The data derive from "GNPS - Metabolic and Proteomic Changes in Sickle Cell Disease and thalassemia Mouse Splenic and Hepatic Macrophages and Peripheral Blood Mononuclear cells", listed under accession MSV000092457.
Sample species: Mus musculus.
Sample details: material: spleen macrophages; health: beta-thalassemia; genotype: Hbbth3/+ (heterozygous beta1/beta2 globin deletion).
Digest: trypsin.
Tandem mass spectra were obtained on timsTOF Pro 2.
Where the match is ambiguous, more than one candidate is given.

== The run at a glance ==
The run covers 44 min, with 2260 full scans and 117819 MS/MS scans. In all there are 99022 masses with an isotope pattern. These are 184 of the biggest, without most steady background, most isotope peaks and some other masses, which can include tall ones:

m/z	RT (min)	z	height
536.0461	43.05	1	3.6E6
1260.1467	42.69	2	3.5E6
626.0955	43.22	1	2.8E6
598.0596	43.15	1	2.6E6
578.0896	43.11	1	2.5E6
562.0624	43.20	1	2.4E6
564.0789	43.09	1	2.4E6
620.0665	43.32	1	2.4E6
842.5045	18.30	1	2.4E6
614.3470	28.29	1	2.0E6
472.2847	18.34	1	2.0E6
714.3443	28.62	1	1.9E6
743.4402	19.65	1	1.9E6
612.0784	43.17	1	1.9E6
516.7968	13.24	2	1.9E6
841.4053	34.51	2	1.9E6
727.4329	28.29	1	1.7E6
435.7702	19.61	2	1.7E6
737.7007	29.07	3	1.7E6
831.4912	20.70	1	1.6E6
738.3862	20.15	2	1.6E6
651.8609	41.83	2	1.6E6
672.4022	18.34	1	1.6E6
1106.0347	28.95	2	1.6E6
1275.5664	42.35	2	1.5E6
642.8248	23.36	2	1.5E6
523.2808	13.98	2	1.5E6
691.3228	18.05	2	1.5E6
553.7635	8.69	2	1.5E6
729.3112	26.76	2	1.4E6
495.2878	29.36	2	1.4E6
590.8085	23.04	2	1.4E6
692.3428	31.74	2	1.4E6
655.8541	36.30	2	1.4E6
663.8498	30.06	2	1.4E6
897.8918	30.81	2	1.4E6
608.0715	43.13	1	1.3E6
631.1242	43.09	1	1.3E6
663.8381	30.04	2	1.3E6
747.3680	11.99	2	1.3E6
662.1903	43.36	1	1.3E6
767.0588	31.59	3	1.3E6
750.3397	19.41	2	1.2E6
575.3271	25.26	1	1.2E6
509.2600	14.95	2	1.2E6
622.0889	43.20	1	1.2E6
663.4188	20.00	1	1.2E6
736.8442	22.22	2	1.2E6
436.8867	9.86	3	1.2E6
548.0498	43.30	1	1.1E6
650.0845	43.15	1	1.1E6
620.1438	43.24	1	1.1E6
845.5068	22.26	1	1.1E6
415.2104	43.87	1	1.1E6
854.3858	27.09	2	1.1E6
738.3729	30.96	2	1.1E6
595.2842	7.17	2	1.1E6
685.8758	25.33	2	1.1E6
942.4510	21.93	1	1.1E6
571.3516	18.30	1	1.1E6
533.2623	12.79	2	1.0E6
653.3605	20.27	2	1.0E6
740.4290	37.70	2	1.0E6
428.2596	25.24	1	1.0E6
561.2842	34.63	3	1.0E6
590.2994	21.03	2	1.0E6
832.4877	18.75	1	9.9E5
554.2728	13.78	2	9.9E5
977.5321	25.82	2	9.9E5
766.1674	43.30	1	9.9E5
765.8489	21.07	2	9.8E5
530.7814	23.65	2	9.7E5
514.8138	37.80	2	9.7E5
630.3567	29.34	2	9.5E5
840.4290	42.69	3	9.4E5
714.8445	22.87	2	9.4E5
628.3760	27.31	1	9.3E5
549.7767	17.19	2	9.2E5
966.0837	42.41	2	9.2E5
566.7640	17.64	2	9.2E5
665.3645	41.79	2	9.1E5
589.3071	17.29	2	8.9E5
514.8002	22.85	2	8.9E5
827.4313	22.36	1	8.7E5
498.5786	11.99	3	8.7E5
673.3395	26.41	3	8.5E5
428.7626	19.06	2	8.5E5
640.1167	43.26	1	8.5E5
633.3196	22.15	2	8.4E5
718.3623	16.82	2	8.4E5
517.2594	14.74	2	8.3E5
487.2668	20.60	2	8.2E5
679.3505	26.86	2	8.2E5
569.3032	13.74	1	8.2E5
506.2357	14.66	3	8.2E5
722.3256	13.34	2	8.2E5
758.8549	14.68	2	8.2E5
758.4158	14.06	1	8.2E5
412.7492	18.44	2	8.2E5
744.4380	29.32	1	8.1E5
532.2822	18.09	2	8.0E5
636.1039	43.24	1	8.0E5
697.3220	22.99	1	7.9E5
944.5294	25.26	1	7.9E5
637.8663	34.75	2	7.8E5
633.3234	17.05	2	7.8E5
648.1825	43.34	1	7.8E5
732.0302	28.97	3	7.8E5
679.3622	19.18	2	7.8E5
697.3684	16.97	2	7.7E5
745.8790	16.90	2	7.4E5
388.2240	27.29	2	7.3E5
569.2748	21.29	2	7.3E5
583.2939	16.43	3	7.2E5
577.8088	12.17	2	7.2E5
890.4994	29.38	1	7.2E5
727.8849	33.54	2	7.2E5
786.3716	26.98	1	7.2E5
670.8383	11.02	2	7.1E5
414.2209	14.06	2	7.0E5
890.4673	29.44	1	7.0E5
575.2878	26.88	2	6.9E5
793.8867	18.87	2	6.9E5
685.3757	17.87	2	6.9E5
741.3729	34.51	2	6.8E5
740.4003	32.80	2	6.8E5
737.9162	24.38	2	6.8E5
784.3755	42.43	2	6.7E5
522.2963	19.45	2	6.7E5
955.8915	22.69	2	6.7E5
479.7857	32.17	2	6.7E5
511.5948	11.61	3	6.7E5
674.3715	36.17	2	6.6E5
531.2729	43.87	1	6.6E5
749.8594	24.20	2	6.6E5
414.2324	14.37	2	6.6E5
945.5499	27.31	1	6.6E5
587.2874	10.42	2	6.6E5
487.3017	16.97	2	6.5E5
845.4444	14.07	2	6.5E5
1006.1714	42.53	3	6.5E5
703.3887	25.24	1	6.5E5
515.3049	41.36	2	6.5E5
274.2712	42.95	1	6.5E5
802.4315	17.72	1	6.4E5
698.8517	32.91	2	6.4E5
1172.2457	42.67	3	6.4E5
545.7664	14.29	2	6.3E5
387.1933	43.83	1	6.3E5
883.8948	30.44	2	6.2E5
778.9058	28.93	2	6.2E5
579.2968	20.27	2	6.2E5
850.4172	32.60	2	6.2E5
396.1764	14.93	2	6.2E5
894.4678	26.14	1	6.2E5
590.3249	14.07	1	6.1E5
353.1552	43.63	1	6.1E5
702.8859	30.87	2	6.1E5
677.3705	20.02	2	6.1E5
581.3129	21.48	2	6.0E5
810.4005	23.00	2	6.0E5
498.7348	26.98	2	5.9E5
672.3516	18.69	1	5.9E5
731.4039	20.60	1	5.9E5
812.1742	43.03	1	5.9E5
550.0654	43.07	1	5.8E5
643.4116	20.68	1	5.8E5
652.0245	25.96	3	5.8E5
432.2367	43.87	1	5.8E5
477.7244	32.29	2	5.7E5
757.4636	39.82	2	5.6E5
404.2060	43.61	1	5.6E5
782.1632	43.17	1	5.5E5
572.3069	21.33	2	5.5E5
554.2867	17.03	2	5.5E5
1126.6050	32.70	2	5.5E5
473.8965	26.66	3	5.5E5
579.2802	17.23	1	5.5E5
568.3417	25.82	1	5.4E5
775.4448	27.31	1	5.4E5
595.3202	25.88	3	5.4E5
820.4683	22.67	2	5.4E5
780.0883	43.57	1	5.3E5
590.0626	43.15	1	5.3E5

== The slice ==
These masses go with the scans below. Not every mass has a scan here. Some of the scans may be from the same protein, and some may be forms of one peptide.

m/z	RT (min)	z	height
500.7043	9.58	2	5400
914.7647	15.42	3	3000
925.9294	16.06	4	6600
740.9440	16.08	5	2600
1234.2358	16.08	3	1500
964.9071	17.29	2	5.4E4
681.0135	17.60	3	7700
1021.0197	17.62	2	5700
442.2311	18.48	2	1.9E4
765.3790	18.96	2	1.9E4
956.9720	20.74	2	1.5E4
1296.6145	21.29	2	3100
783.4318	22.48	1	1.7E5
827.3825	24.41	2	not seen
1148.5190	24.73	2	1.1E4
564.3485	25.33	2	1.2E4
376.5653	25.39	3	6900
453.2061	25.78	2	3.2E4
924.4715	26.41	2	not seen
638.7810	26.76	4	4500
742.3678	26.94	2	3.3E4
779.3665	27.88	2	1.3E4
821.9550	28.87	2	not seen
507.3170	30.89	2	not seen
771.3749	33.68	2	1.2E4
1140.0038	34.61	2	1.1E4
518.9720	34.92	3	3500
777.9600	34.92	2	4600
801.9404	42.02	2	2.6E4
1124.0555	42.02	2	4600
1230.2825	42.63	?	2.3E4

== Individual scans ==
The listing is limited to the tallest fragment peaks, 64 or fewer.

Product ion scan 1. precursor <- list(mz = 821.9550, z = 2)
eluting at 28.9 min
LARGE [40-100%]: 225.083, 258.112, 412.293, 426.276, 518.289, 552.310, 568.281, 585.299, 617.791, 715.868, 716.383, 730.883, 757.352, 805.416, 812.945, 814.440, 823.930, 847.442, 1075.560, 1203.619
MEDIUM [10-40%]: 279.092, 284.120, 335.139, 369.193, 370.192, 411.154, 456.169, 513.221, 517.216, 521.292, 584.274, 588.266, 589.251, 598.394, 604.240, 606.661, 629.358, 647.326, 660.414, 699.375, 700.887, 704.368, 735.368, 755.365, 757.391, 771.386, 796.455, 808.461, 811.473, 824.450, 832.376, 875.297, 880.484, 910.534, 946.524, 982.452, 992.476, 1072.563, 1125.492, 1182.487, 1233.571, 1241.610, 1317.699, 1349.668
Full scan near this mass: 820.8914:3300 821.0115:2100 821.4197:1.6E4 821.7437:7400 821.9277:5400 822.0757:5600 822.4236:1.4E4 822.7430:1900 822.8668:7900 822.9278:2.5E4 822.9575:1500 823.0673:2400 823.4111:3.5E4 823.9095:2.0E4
Peak annotations: 518.289 = y4, 647.326 = y5 +E, 847.442 = y7 +LS, 946.524 = y8 +V, 1075.560 = y9 +E, 1203.619 = y10 +Q, 715.868 = y12^2 +NL, 796.455 = b7, 812.945 = p-H2O^2
Assignment: IVNLQEVLSENEKK, probability 99%
From: Structural maintenance of chromosomes protein 2 (Smc2, Q8CG48)

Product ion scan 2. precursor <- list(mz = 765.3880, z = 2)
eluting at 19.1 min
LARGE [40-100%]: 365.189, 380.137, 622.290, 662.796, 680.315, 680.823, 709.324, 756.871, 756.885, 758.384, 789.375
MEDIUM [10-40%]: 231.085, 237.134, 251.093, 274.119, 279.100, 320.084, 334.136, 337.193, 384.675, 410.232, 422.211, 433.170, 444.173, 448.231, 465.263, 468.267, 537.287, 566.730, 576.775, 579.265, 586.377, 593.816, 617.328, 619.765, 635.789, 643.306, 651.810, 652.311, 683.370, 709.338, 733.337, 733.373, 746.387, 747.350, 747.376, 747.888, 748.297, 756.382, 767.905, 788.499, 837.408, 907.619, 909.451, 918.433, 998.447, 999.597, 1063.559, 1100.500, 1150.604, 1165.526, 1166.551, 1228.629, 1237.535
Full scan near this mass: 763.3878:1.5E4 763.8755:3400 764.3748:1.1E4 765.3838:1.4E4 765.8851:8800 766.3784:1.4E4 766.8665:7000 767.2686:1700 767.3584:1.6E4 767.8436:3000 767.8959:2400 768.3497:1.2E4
Peak annotations: no assignments
Assignment: no peptide assigned

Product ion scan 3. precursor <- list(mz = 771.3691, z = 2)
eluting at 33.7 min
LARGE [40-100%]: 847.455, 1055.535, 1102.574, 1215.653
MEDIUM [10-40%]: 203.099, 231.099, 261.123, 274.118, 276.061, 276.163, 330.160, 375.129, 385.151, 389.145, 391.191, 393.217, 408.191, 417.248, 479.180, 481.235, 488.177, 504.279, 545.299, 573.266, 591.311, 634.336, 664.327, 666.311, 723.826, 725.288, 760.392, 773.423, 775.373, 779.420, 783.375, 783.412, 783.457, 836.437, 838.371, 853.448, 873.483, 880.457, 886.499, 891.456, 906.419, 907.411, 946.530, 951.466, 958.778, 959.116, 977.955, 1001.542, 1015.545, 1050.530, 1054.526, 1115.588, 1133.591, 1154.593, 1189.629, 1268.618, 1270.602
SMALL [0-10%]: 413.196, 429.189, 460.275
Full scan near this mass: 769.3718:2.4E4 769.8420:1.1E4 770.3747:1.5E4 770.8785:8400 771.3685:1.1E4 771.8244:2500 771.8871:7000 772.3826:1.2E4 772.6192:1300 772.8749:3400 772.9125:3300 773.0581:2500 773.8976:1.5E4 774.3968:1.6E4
Peak annotations: 460.275 = y4, 591.311 = y5 +M, 891.456 = y8 +NSV, 1054.526 = y9 +Y, 1268.618 = y11 +DV, 274.118 = b2 +IC(+57.02), 389.145 = b3 +D, 760.392 = y7-NH3, 1055.535 = y9 isotope
Assignment: IC(+57.02)DVYNSVMDVVK, probability 99%
From: FACT complex subunit SPT16 (Supt16h, Q920B9)

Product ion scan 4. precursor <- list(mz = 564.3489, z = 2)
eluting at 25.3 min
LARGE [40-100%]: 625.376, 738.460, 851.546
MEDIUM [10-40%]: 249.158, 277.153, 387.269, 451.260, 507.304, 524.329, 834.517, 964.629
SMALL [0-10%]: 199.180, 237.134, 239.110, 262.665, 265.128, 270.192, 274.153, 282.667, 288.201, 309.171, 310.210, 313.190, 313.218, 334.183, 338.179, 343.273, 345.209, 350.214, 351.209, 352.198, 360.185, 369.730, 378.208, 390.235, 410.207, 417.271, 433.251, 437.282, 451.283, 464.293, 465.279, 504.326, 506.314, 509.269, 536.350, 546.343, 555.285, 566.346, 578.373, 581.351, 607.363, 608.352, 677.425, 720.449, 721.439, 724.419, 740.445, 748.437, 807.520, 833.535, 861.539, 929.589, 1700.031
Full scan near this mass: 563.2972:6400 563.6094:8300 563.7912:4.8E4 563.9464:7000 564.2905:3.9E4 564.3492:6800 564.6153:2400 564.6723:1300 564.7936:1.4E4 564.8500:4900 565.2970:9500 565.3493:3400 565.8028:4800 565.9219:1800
Peak annotations: 288.201 = y2 +IR, 387.269 = y3 +V, 524.329 = y4 +H, 262.665 = y4^2, 625.376 = y5 +T, 313.190 = y5^2, 738.460 = y6 +L, 369.730 = y6^2, 851.546 = y7 +I, 964.629 = y8 +I, 277.153 = b2 +YI, 390.235 = b3 +I, 270.192 = y2-H2O, 506.314 = y4-H2O, 507.304 = y4-NH3, 607.363 = y5-H2O, 608.352 = y5-NH3, 720.449 = y6-H2O, 721.439 = y6-NH3, 833.535 = y7-H2O, 834.517 = y7-NH3, 417.271 = y7-H2O^2, 249.158 = a2, 237.134 = internal-HV, 239.110 = internal-TH, 334.183 = internal-LTH-H2O, 338.179 = internal-THV, 350.214 = internal-HVI, 352.198 = internal-LTH, 451.260 = internal-LTHV, 465.279 = internal-ILTH
Assignment: YIILTHVIR, probability 99%
From: Engulfment and cell motility protein 1 (Elmo1, Q8BPU7)

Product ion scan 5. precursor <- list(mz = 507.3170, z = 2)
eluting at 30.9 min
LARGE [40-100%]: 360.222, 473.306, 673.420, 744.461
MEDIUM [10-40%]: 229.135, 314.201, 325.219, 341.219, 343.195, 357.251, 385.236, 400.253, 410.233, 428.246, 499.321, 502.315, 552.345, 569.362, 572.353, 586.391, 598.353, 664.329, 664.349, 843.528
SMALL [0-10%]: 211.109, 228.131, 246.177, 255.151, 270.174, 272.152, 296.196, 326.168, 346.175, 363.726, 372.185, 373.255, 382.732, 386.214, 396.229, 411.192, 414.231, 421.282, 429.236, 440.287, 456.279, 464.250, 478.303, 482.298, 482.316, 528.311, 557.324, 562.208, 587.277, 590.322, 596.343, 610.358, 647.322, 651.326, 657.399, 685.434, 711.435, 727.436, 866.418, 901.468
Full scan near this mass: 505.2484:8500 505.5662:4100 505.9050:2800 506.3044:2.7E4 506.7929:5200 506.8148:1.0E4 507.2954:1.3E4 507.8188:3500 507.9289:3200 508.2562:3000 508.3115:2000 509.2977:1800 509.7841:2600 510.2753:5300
Peak annotations: 246.177 = y2 +VK, 360.222 = y3 +N, 473.306 = y4 +I, 586.391 = y5 +L, 673.420 = y6 +S, 744.461 = y7 +A, 843.528 = y8 +V, 341.219 = b4, 428.246 = b5 +S, 343.195 = y3-NH3, 456.279 = y4-NH3, 569.362 = y5-NH3, 727.436 = y7-NH3, 363.726 = y7-H2O^2, 410.233 = b5-H2O, 400.253 = a5, 228.131 = internal-IN, 440.287 = internal-LINV
Assignment: GLVASLINVK, probability 99%
From: Structural maintenance of chromosomes protein 2 (Smc2, Q8CG48)

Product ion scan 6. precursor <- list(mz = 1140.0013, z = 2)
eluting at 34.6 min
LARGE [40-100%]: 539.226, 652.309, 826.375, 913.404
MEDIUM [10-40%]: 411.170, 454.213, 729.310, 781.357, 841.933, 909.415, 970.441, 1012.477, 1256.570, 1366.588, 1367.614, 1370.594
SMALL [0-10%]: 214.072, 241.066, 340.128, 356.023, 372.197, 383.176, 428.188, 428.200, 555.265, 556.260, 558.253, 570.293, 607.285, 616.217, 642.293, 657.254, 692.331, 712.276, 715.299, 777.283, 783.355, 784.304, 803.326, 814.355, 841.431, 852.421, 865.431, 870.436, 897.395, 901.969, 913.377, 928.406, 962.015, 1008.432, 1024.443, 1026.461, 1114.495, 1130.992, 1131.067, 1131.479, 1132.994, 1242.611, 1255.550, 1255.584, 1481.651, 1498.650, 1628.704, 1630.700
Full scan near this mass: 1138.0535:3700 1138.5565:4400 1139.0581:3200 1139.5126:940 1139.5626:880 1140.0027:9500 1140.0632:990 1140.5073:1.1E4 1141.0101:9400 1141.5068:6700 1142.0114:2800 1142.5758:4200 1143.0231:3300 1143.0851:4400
Peak annotations: 454.213 = y3 +FC(+57.02)K, 555.265 = y4 +T, 642.293 = y5 +S, 729.310 = y6 +S, 826.375 = y7 +P, 913.404 = y8 +S, 1012.477 = y9 +V, 1255.550 = y11 +DQ, 1370.594 = y12 +D, 1498.650 = y13 +Q, 814.355 = y14^2 +E, 970.441 = y17^2 +AQL, 241.066 = b2 +C(+39.99)P, 340.128 = b3 +V, 411.170 = b4 +A, 539.226 = b5 +Q, 652.309 = b6 +L, 781.357 = b7 +E, 909.415 = b8 +Q, 1024.443 = b9 +D, 1366.588 = b12 +DQV, 383.176 = a4, 1130.992 = p-H2O^2, 1131.479 = p-NH3^2
Assignment: C(+39.99)PVAQLEQDDQVSPSSTFC(+57.02)K, probability 75%; else other, probability 25%
From: Beta-arrestin-2 (Arrb2, Q91YI4), if the peptide is right

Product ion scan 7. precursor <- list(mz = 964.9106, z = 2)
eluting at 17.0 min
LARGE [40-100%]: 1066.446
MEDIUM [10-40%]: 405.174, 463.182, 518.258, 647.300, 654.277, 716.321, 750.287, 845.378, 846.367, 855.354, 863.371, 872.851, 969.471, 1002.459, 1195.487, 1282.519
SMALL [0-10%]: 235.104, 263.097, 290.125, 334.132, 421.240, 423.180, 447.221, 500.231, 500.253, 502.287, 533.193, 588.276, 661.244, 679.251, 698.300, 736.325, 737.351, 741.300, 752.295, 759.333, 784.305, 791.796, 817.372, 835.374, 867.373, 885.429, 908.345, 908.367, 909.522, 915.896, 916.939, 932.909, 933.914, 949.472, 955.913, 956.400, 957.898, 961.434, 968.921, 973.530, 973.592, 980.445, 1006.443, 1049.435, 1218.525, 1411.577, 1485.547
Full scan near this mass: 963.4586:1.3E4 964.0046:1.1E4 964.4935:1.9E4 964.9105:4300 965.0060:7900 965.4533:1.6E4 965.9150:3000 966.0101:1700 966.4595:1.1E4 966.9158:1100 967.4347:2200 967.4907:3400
Peak annotations: 654.277 = y6, 741.300 = y7 +S, 855.354 = y8 +N, 1066.446 = y10 +PN, 1195.487 = y11 +E, 1282.519 = y12 +S, 1411.577 = y13 +E, 872.851 = y16^2 +FDA, 908.367 = y17^2 +A, 447.221 = b4, 518.258 = b5 +A, 647.300 = b6 +E, 863.371 = b8 +SE, 405.174 = y3-H2O, 1049.435 = y10-NH3, 1218.525 = y12-CH4SO, 500.253 = b5-H2O, 716.321 = b7-H2O, 845.378 = b8-H2O, 932.909 = p-CH4SO^2, 955.913 = p-H2O^2, 956.400 = p-NH3^2, 463.182 = internal-FDAE
Assignment: IAFDAESEPNNSSGSM(+15.99)EK, probability 99%
From: Engulfment and cell motility protein 1 (Elmo1, Q8BPU7)

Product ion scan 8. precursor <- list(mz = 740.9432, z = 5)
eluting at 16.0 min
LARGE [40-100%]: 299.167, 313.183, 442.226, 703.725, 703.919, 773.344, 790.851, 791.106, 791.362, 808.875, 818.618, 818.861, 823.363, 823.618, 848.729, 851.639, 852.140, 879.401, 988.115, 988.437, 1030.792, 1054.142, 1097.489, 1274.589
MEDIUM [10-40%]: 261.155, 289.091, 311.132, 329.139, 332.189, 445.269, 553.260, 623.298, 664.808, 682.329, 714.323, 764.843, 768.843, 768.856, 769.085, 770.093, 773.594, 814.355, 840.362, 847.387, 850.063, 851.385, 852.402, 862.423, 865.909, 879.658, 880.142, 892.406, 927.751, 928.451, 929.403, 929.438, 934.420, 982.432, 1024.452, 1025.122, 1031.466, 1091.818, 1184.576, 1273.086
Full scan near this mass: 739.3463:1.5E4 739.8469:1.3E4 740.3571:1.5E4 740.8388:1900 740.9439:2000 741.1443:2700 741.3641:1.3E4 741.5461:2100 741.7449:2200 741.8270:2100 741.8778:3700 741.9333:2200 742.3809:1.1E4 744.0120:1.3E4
Peak annotations: 261.155 = y2 +NK, 332.189 = y3 +A, 445.269 = y4 +I, 862.423 = y7 +C(+57.02)QE, 553.260 = y9^2 +KD, 808.875 = y14^2, 929.438 = y16^2 +QI, 848.729 = y22^3, 934.420 = y24^3 +QE, 1054.142 = y27^3 +AQC(+57.02), 299.167 = b3 +VAQ, 623.298 = y11-H2O^2
Assignment: VAQLEAQC(+57.02)QEPC(+57.02)KDSVQIHDTTGKDC(+57.02)QEIANK, probability 90%
From: Fibrinogen gamma chain (Fgg, Q8VCM7)

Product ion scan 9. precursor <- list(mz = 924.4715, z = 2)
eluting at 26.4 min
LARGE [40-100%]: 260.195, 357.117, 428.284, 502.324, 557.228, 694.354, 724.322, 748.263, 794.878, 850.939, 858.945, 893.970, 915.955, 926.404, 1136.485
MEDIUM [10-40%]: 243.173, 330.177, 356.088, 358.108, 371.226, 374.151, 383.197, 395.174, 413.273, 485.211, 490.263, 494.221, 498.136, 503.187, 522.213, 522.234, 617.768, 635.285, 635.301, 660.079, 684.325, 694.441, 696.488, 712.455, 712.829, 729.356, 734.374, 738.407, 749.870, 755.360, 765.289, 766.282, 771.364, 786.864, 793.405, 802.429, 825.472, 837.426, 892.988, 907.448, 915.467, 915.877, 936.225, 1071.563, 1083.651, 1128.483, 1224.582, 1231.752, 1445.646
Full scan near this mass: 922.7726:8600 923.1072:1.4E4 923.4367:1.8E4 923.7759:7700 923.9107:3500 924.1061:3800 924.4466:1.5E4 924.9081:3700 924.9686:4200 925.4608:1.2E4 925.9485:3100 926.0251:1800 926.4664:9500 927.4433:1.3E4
Peak annotations: 260.195 = y2 +LK, 502.324 = y4 +LE, 712.455 = y6 +PI, 1083.651 = y9 +QSR, 858.945 = y14^2, 374.151 = b3 +MNQ, 503.187 = b4 +E, 765.289 = b6 +DF, 1136.485 = b9 +QSR, 794.878 = b13^2, 243.173 = y2-NH3, 371.226 = y3-H2O, 694.441 = y6-H2O, 793.405 = y13-NH3^2, 357.117 = b3-NH3, 748.263 = b6-NH3, 915.467 = p-H2O^2, 915.955 = p-NH3^2
Assignment: MNQEDFQSRPILELK, probability 98%
From: Engulfment and cell motility protein 1 (Elmo1, Q8BPU7)

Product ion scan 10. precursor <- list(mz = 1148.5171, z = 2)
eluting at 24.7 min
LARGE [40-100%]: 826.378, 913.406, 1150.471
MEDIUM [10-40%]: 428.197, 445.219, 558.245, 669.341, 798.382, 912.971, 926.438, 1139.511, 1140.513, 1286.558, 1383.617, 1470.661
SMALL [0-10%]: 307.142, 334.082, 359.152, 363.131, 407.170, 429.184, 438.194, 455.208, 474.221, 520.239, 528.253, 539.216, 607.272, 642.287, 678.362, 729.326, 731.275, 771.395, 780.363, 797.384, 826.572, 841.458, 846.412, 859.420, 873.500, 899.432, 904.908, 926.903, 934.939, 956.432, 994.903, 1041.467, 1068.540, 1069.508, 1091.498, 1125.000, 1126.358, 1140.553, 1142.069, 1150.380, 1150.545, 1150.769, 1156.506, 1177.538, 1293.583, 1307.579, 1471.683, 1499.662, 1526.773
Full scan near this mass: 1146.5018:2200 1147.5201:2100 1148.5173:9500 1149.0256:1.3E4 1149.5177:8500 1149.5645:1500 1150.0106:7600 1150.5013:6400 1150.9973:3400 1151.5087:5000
Peak annotations: 307.142 = y2 +C(+57.02)K, 642.287 = y5 +STF, 729.326 = y6 +S, 826.378 = y7 +P, 913.406 = y8 +S, 1140.553 = y10 +QV, 428.197 = b4, 669.341 = b6 +QL, 798.382 = b7 +E, 926.438 = b8 +Q, 1041.467 = b9 +D, 1156.506 = b10 +D, 1383.617 = b12 +QV, 1470.661 = b13 +S, 780.363 = b7-H2O, 1139.511 = p-H2O^2, 520.239 = internal-PSSTF
Assignment: C(+57.02)PVAQLEQDDQVSPSSTFC(+57.02)K, probability 95%
From: Beta-arrestin-2 (Arrb2, Q91YI4)

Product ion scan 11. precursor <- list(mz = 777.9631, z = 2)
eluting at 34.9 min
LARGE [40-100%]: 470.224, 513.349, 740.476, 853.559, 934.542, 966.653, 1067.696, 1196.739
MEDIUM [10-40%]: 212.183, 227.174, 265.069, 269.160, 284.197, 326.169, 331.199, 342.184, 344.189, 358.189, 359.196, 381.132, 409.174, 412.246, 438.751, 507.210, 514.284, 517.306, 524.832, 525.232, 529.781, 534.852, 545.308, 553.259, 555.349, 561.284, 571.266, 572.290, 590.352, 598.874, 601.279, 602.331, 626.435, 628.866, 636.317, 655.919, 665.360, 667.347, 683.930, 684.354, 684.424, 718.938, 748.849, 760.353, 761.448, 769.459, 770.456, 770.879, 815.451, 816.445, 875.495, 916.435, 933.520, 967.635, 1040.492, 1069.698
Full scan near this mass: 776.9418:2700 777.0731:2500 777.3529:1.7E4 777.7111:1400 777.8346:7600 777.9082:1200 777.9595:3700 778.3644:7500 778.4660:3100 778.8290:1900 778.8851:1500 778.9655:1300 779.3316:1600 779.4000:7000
Peak annotations: 513.349 = y4, 626.435 = y5 +I, 740.476 = y6 +N, 853.559 = y7 +L, 966.653 = y8 +L, 1067.696 = y9 +T, 1196.739 = y10 +E, 598.874 = y10^2, 683.930 = y12^2 +GL, 359.196 = b4, 815.451 = b8, 590.352 = y10-NH3^2, 718.938 = y13-NH3^2, 470.224 = b5-H2O, 571.266 = b6-H2O, 684.354 = b7-H2O, 331.199 = a4, 769.459 = p-NH3^2, 227.174 = internal-LL
Assignment: TSGLETLLNIPIKR, probability 99%
From: Desmoplakin (Dsp, E9Q557)

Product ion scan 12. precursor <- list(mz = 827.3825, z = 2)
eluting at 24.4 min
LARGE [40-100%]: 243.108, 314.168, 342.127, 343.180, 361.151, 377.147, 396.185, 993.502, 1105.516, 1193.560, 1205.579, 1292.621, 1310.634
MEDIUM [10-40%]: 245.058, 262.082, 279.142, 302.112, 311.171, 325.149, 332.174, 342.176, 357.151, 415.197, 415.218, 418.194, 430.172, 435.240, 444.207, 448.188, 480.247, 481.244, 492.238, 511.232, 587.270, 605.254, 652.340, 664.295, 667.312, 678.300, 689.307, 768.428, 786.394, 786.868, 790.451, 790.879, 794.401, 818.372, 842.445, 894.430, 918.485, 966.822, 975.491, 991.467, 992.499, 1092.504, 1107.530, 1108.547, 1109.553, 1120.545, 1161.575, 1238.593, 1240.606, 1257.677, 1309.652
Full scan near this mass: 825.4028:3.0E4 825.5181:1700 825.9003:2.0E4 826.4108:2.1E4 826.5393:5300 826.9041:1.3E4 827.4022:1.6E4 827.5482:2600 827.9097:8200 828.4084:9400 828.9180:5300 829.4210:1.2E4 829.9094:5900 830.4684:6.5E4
Peak annotations: no assignments
Assignment: unidentified
Some peaks fit a peptide that may have been co-isolated: M(+15.99)NVSPDVNYEELAR, 2+, precursor 826.88. Ions: 361.151 = b3, 448.188 = b4, 894.430 = y7, 993.502 = y8, 1205.579 = y10

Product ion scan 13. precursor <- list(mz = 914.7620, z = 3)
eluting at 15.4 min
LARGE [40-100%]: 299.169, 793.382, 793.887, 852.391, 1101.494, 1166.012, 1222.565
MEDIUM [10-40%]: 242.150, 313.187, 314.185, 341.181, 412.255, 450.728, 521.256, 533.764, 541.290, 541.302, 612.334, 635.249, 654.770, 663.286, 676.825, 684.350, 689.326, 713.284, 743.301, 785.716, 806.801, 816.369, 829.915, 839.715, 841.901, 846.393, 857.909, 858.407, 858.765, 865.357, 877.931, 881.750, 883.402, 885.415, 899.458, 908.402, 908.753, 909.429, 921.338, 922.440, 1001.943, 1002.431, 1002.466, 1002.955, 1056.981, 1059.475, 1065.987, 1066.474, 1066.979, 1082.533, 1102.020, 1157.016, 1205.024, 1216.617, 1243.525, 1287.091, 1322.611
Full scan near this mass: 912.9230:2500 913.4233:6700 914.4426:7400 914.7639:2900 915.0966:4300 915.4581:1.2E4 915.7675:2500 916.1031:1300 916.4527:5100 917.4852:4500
Peak annotations: 521.256 = y5, 899.458 = y8 +QIH, 793.382 = y14^2, 857.909 = y15^2 +E, 1001.943 = y17^2 +C(+57.02)Q, 1065.987 = y18^2 +Q, 1101.494 = y19^2 +A, 1166.012 = y20^2 +E, 1222.565 = y21^2 +L, 299.169 = b3 +VAQ, 412.255 = b4 +L, 541.302 = b5 +E, 612.334 = b6 +A, 1056.981 = y18-H2O^2, 1157.016 = y20-H2O^2, 883.402 = b8-NH3, 908.753 = p-H2O^3, 242.150 = internal-QL, 313.187 = internal-AQL, 793.887 = y14^2 isotope, 858.407 = y15^2 isotope
Assignment: VAQLEAQC(+57.02)QEPC(+57.02)KDSVQIHDTTGK, probability 90%
From: Fibrinogen gamma chain (Fgg, Q8VCM7)

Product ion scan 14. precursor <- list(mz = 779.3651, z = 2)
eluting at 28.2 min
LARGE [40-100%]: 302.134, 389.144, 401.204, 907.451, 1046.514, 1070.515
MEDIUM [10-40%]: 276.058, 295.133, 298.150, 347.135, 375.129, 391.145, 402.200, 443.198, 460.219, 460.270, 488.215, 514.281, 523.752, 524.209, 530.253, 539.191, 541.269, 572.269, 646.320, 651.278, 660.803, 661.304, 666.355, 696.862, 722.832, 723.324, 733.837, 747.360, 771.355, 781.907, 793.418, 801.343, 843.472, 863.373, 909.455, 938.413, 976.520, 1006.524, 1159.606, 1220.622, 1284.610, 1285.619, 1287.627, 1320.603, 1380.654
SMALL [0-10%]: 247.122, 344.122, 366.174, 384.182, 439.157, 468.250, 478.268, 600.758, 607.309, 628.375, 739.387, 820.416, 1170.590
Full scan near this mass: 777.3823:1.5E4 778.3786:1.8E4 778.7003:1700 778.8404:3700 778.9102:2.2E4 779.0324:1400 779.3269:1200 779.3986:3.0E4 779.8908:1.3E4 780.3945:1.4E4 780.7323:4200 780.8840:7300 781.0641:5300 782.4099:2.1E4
Against scan 3, the neutral mass is about 15.99 Da heavier. Shared peaks include that scan's b3 and y4. Moved by the same mass: that scan's y5 to 607.309, y8 to 907.451, y9 to 1070.515, y11 to 1284.610.
Peak annotations: 460.270 = y4, 607.309 = y5 +M(+15.99), 907.451 = y8 +NSV, 1070.515 = y9 +Y, 1284.610 = y11 +DV, 389.144 = b3 +IC(+57.02)D, 488.215 = b4 +V, 651.278 = b5 +Y, 460.219 = a4, 375.129 = internal-C(+57.02)DV, 1285.619 = y11 isotope
Assignment: IC(+57.02)DVYNSVM(+15.99)DVVK, probability 99%
From: FACT complex subunit SPT16 (Supt16h, Q920B9)

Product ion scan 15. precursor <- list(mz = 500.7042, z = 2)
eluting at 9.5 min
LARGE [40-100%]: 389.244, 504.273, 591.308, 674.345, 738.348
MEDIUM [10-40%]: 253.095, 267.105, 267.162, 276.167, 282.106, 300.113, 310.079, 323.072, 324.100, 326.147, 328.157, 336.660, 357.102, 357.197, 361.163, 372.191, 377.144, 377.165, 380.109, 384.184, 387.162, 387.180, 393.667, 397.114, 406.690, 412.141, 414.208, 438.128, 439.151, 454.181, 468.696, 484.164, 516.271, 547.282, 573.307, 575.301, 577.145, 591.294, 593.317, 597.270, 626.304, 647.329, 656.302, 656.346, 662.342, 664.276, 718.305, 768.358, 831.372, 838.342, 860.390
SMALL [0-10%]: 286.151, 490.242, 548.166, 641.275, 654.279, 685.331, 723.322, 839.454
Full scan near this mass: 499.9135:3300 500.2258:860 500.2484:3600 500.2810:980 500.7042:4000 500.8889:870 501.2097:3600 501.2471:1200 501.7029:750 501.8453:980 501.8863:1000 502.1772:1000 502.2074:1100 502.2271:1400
Peak annotations: 276.167 = y2 +TR, 389.244 = y3 +L, 504.273 = y4 +D, 591.308 = y5 +S, 738.348 = y6 +M(+15.99), 573.307 = y5-H2O, 674.345 = y6-CH4SO, 361.163 = y6-NH3^2, 548.166 = b5-CH4SO
Assignment: DM(+15.99)M(+15.99)SDLTR, probability 99%
From: Engulfment and cell motility protein 1 (Elmo1, Q8BPU7)

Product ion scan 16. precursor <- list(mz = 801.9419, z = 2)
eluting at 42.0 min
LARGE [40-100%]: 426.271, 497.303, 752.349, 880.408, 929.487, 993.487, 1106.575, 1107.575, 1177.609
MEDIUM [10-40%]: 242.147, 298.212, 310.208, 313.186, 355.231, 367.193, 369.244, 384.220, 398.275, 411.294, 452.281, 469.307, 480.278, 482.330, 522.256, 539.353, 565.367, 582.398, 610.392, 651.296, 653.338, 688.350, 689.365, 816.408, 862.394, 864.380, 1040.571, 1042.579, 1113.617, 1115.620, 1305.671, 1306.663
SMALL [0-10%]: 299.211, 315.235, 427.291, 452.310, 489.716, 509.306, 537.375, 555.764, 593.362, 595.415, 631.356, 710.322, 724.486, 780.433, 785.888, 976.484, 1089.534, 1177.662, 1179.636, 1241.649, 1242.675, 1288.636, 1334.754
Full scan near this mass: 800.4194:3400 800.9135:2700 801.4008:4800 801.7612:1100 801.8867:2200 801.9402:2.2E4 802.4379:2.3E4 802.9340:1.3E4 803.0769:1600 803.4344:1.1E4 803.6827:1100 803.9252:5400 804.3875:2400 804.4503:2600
Peak annotations: 522.256 = y4, 651.296 = y5 +E, 752.349 = y6 +T, 880.408 = y7 +Q, 993.487 = y8 +L, 1106.575 = y9 +I, 1177.609 = y10 +A, 1305.671 = y11 +Q, 653.338 = y11^2, 298.212 = b3 +ALL, 426.271 = b4 +Q, 497.303 = b5 +A, 610.392 = b6 +I, 688.350 = y6-CH4SO, 816.408 = y7-CH4SO, 862.394 = y7-H2O, 929.487 = y8-CH4SO, 1042.579 = y9-CH4SO, 1113.617 = y10-CH4SO, 1288.636 = y11-NH3, 480.278 = b5-NH3, 593.362 = b6-NH3, 398.275 = a4, 582.398 = a6, 313.186 = internal-LQA, 355.231 = internal-LLQ
Assignment: ALLQAILQTEDM(+15.99)LK, probability 99%
From: Desmoplakin (Dsp, E9Q557)

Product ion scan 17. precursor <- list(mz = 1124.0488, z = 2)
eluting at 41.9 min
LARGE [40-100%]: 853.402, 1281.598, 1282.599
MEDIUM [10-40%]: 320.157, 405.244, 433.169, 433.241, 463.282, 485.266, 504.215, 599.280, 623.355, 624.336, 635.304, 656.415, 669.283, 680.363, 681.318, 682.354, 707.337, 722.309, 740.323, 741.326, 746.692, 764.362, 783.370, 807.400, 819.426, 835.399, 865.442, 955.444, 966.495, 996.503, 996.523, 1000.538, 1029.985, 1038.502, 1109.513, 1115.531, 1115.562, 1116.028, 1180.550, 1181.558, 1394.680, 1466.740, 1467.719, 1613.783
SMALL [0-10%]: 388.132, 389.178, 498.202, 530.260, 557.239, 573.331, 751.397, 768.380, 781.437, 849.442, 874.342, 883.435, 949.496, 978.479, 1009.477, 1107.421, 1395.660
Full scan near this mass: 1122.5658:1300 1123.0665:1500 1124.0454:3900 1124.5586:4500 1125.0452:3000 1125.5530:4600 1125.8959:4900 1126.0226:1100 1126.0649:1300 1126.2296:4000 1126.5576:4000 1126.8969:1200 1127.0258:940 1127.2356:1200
Peak annotations: no assignments
Assignment: no confident match

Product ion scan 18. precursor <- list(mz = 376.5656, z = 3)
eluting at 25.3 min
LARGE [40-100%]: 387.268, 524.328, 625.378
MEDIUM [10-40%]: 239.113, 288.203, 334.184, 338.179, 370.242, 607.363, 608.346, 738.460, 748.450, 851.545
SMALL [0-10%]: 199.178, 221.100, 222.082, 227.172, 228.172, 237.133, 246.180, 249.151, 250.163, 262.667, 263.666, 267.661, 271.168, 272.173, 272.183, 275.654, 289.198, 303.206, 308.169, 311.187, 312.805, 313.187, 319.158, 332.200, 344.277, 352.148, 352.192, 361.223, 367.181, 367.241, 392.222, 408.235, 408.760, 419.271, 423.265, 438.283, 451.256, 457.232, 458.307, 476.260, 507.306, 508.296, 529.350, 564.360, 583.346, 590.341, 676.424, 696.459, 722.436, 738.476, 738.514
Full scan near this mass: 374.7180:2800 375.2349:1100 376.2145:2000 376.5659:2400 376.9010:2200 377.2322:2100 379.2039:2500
The same neutral mass as scan 4, in a different charge state and at about the same time. The peaks in common include that scan's y2, y3, y4, y4^2, y5, y5^2, y6 and y7.
Peak annotations: 288.203 = y2 +IR, 387.268 = y3 +V, 524.328 = y4 +H, 262.667 = y4^2, 625.378 = y5 +T, 313.187 = y5^2, 738.460 = y6 +L, 851.545 = y7 +I, 370.242 = y3-NH3, 507.306 = y4-NH3, 607.363 = y5-H2O, 608.346 = y5-NH3, 361.223 = y6-NH3^2, 237.133 = internal-HV, 239.113 = internal-TH, 338.179 = internal-THV
Assignment: YIILTHVIR, probability 99%
From: Engulfment and cell motility protein 1 (Elmo1, Q8BPU7)

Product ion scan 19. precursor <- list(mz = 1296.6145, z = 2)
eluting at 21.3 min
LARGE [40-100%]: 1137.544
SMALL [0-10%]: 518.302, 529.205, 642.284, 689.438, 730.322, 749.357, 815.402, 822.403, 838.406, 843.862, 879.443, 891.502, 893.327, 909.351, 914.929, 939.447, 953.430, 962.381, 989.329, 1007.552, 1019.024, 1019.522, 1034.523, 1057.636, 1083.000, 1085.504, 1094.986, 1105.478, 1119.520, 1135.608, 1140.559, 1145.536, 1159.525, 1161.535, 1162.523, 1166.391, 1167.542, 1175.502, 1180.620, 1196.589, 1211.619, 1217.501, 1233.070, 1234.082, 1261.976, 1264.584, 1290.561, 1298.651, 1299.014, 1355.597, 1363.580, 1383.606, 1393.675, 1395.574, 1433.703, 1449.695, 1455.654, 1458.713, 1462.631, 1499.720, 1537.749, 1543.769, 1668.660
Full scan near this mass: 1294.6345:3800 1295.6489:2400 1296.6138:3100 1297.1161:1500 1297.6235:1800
Peak annotations: 939.447 = y8, 1167.542 = y10 +EV, 1449.695 = y13 +PQG
Assignment: VLHYGDLEESPQGEVPHDSLQDK, probability 60%; else other, probability 40%
From: Engulfment and cell motility protein 1 (Elmo1, Q8BPU7), if the peptide is right

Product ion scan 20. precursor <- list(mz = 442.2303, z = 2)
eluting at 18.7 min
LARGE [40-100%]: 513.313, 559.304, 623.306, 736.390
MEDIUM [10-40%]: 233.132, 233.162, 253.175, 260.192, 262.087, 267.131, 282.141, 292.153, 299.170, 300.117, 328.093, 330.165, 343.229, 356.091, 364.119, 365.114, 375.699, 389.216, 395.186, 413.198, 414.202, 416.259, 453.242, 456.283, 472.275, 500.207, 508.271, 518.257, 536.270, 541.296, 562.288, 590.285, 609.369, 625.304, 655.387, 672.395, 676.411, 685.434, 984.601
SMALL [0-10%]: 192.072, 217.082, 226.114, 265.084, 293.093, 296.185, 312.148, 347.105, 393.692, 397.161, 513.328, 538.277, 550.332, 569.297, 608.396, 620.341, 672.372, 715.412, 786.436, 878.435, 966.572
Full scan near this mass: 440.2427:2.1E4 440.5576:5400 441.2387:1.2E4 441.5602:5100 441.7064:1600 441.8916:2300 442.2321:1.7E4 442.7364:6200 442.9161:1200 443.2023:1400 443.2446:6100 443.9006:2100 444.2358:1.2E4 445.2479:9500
Peak annotations: 260.192 = y2 +LK, 536.270 = y4 +EM(+15.99), 623.306 = y5 +S, 736.390 = y6 +L, 472.275 = y4-CH4SO, 518.257 = y4-H2O, 672.395 = y6-CH4SO, 233.162 = a2
Assignment: FLSEM(+15.99)LK, probability 70%; else other, probability 30%
From: Desmoplakin (Dsp, E9Q557), if the peptide is right

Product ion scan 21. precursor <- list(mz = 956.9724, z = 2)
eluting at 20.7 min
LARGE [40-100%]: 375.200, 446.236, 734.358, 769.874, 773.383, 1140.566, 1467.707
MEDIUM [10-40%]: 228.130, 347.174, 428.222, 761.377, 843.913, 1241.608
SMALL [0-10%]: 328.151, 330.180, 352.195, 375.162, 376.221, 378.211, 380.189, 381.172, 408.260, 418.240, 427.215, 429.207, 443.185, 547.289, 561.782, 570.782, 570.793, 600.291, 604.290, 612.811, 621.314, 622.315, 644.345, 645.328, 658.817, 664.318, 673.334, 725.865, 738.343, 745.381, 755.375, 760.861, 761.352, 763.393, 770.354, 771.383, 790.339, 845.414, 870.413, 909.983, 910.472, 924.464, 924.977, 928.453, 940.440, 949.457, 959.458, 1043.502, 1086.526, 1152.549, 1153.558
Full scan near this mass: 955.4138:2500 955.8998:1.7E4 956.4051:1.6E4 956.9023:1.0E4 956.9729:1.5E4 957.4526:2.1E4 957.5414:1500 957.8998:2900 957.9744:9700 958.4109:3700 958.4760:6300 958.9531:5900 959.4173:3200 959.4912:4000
Peak annotations: 664.318 = y6, 761.377 = y7 +P, 1043.502 = y10 +GPQ, 1140.566 = y11 +P, 570.782 = y11^2, 1241.608 = y12 +T, 621.314 = y12^2, 1467.707 = y14 +PE, 734.358 = y14^2, 769.874 = y15^2 +A, 228.130 = b2 +VQ, 375.200 = b3 +F, 446.236 = b4 +A, 773.383 = b7 +PET, 1152.549 = b11, 561.782 = y11-H2O^2, 760.861 = y15-H2O^2, 761.352 = y15-NH3^2, 428.222 = b4-H2O, 429.207 = b4-NH3, 755.375 = b7-H2O, 745.381 = a7, 328.151 = internal-PET, 380.189 = internal-PGPQ
Assignment: VQFAPETPGPQPSAETTR, probability 90%
From: Beta-arrestin-2 (Arrb2, Q91YI4)

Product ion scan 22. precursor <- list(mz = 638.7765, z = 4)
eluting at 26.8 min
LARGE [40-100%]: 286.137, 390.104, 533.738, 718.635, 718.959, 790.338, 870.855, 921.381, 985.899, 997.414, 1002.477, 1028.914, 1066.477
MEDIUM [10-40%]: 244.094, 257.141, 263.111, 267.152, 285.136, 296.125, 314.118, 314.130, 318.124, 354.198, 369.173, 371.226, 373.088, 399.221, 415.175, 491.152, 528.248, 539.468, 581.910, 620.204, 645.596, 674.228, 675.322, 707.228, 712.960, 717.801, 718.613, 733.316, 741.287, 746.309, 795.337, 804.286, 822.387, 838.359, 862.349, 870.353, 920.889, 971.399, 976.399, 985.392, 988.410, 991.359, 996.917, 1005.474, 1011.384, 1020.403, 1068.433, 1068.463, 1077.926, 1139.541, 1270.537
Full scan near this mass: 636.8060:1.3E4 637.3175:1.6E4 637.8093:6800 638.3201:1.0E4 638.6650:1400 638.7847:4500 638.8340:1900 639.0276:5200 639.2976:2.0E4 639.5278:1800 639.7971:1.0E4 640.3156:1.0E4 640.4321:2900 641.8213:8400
Peak annotations: 528.248 = y4, 675.322 = y5 +F, 822.387 = y6 +F, 1066.477 = y8 +PM(+15.99), 533.738 = y8^2, 733.316 = y11^2 +DFH, 790.338 = y12^2 +N, 870.353 = y13^2 +C(+57.02), 920.889 = y14^2 +T, 985.392 = y15^2 +E, 1028.914 = y16^2 +S, 718.635 = y17^3 +P, 286.137 = b3 +VGE, 399.221 = b4 +L, 1002.477 = y8-CH4SO, 1139.541 = y9-CH4SO, 838.359 = y13-CH4SO^2, 976.399 = y15-H2O^2, 996.917 = y16-CH4SO^2, 1020.403 = y16-NH3^2, 1068.433 = y17-H2O^2, 371.226 = a4, 390.104 = internal-C(+57.02)ND, 491.152 = internal-TC(+57.02)ND, 997.414 = y16-CH4SO^2 isotope
Assignment: VGELPSETC(+57.02)NDFHPM(+15.99)FFTHDR, probability 99%
From: Engulfment and cell motility protein 1 (Elmo1, Q8BPU7)

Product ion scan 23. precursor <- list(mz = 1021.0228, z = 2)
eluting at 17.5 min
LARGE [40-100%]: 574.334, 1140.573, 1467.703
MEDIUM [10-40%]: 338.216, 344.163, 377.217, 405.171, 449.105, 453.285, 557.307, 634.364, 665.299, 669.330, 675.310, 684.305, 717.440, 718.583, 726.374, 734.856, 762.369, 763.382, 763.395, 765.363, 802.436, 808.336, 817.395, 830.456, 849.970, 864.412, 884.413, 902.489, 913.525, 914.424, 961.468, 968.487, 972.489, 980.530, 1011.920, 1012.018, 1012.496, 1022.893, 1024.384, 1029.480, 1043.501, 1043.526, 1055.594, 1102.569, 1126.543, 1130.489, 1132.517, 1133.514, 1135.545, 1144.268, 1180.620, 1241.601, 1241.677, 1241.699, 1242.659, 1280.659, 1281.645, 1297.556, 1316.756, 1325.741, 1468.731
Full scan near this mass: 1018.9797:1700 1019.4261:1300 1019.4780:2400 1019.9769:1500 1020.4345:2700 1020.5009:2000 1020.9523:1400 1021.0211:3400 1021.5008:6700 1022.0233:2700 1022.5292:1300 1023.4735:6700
Relative to scan 21, the neutral mass is about 128.10 Da heavier. The peaks in common include that scan's y10, y11, y12 and y14. Shifted by that mass: scan 21's b4 to 574.334 (b5 here), b11 to 1280.659 (b12 here).
Peak annotations: 377.217 = y3 +TTR, 1043.501 = y10, 1140.573 = y11 +P, 1241.601 = y12 +T, 1467.703 = y14 +PE, 574.334 = b5, 1280.659 = b12, 968.487 = y9-H2O, 338.216 = b3-H2O, 557.307 = b5-NH3, 980.530 = b9-H2O, 1012.018 = p-H2O^2, 1012.496 = p-NH3^2
Assignment: KVQFAPETPGPQPSAETTR, probability 90%
From: Beta-arrestin-2 (Arrb2, Q91YI4)

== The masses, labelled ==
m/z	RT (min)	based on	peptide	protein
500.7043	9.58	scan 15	DM(+15.99)M(+15.99)SDLTR	Elmo1
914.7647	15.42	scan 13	VAQLEAQC(+57.02)QEPC(+57.02)KDSVQIHDTTGK	Fgg
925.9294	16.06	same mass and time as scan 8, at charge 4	VAQLEAQC(+57.02)QEPC(+57.02)KDSVQIHDTTGKDC(+57.02)QEIANK	Fgg
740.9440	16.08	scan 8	VAQLEAQC(+57.02)QEPC(+57.02)KDSVQIHDTTGKDC(+57.02)QEIANK	Fgg
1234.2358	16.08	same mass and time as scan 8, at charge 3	VAQLEAQC(+57.02)QEPC(+57.02)KDSVQIHDTTGKDC(+57.02)QEIANK	Fgg
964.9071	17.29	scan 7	IAFDAESEPNNSSGSM(+15.99)EK	Elmo1
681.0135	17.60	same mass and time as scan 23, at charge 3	KVQFAPETPGPQPSAETTR	Arrb2
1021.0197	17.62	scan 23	KVQFAPETPGPQPSAETTR	Arrb2
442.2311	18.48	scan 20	FLSEM(+15.99)LK (uncertain)	Dsp, if the peptide is right
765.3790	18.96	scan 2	unassigned	-
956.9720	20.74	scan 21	VQFAPETPGPQPSAETTR	Arrb2
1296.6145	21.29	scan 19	VLHYGDLEESPQGEVPHDSLQDK (uncertain)	Elmo1, if the peptide is right
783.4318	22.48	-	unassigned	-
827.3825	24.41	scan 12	unassigned	-
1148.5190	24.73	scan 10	C(+57.02)PVAQLEQDDQVSPSSTFC(+57.02)K	Arrb2
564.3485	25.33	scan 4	YIILTHVIR	Elmo1
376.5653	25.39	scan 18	YIILTHVIR	Elmo1
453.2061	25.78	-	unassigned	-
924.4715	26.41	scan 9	MNQEDFQSRPILELK	Elmo1
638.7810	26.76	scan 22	VGELPSETC(+57.02)NDFHPM(+15.99)FFTHDR	Elmo1
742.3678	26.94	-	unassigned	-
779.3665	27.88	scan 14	IC(+57.02)DVYNSVM(+15.99)DVVK	Supt16h
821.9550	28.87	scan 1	IVNLQEVLSENEKK	Smc2
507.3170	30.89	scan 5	GLVASLINVK	Smc2
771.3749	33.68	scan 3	IC(+57.02)DVYNSVMDVVK	Supt16h
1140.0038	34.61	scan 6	C(+39.99)PVAQLEQDDQVSPSSTFC(+57.02)K (uncertain)	Arrb2, if the peptide is right
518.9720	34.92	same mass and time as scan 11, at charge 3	TSGLETLLNIPIKR	Dsp
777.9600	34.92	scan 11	TSGLETLLNIPIKR	Dsp
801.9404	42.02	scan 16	ALLQAILQTEDM(+15.99)LK	Dsp
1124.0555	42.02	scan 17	unassigned	-
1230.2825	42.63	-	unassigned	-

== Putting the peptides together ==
- Scans 1 and 5: 2 peptides of Structural maintenance of chromosomes protein 2 (Smc2, Q8CG48). These scans cover residues 260-273 and 524-533 of its 1191 residues.
- Scans 4, 7, 9, 15, 18 and 22: 5 peptides of Engulfment and cell motility protein 1 (Elmo1, Q8BPU7). These scans cover residues 273-281, 330-347, 430-450, 523-537 and 676-683 of its 727 residues. Scan 19 may belong here too.
- Scans 8 and 13: 2 peptides of Fibrinogen gamma chain (Fgg, Q8VCM7). These scans cover residues 153-184 of its 436 residues.
- Scans 10, 21 and 23: 3 peptides of Beta-arrestin-2 (Arrb2, Q91YI4). These scans cover residues 171-189 and 253-272 of its 410 residues. Scan 6 may belong here too.
- Scans 11 and 16: 2 peptides of Desmoplakin (Dsp, E9Q557). These scans cover residues 784-797 and 981-994 of its 2883 residues. Scan 20 may belong here too.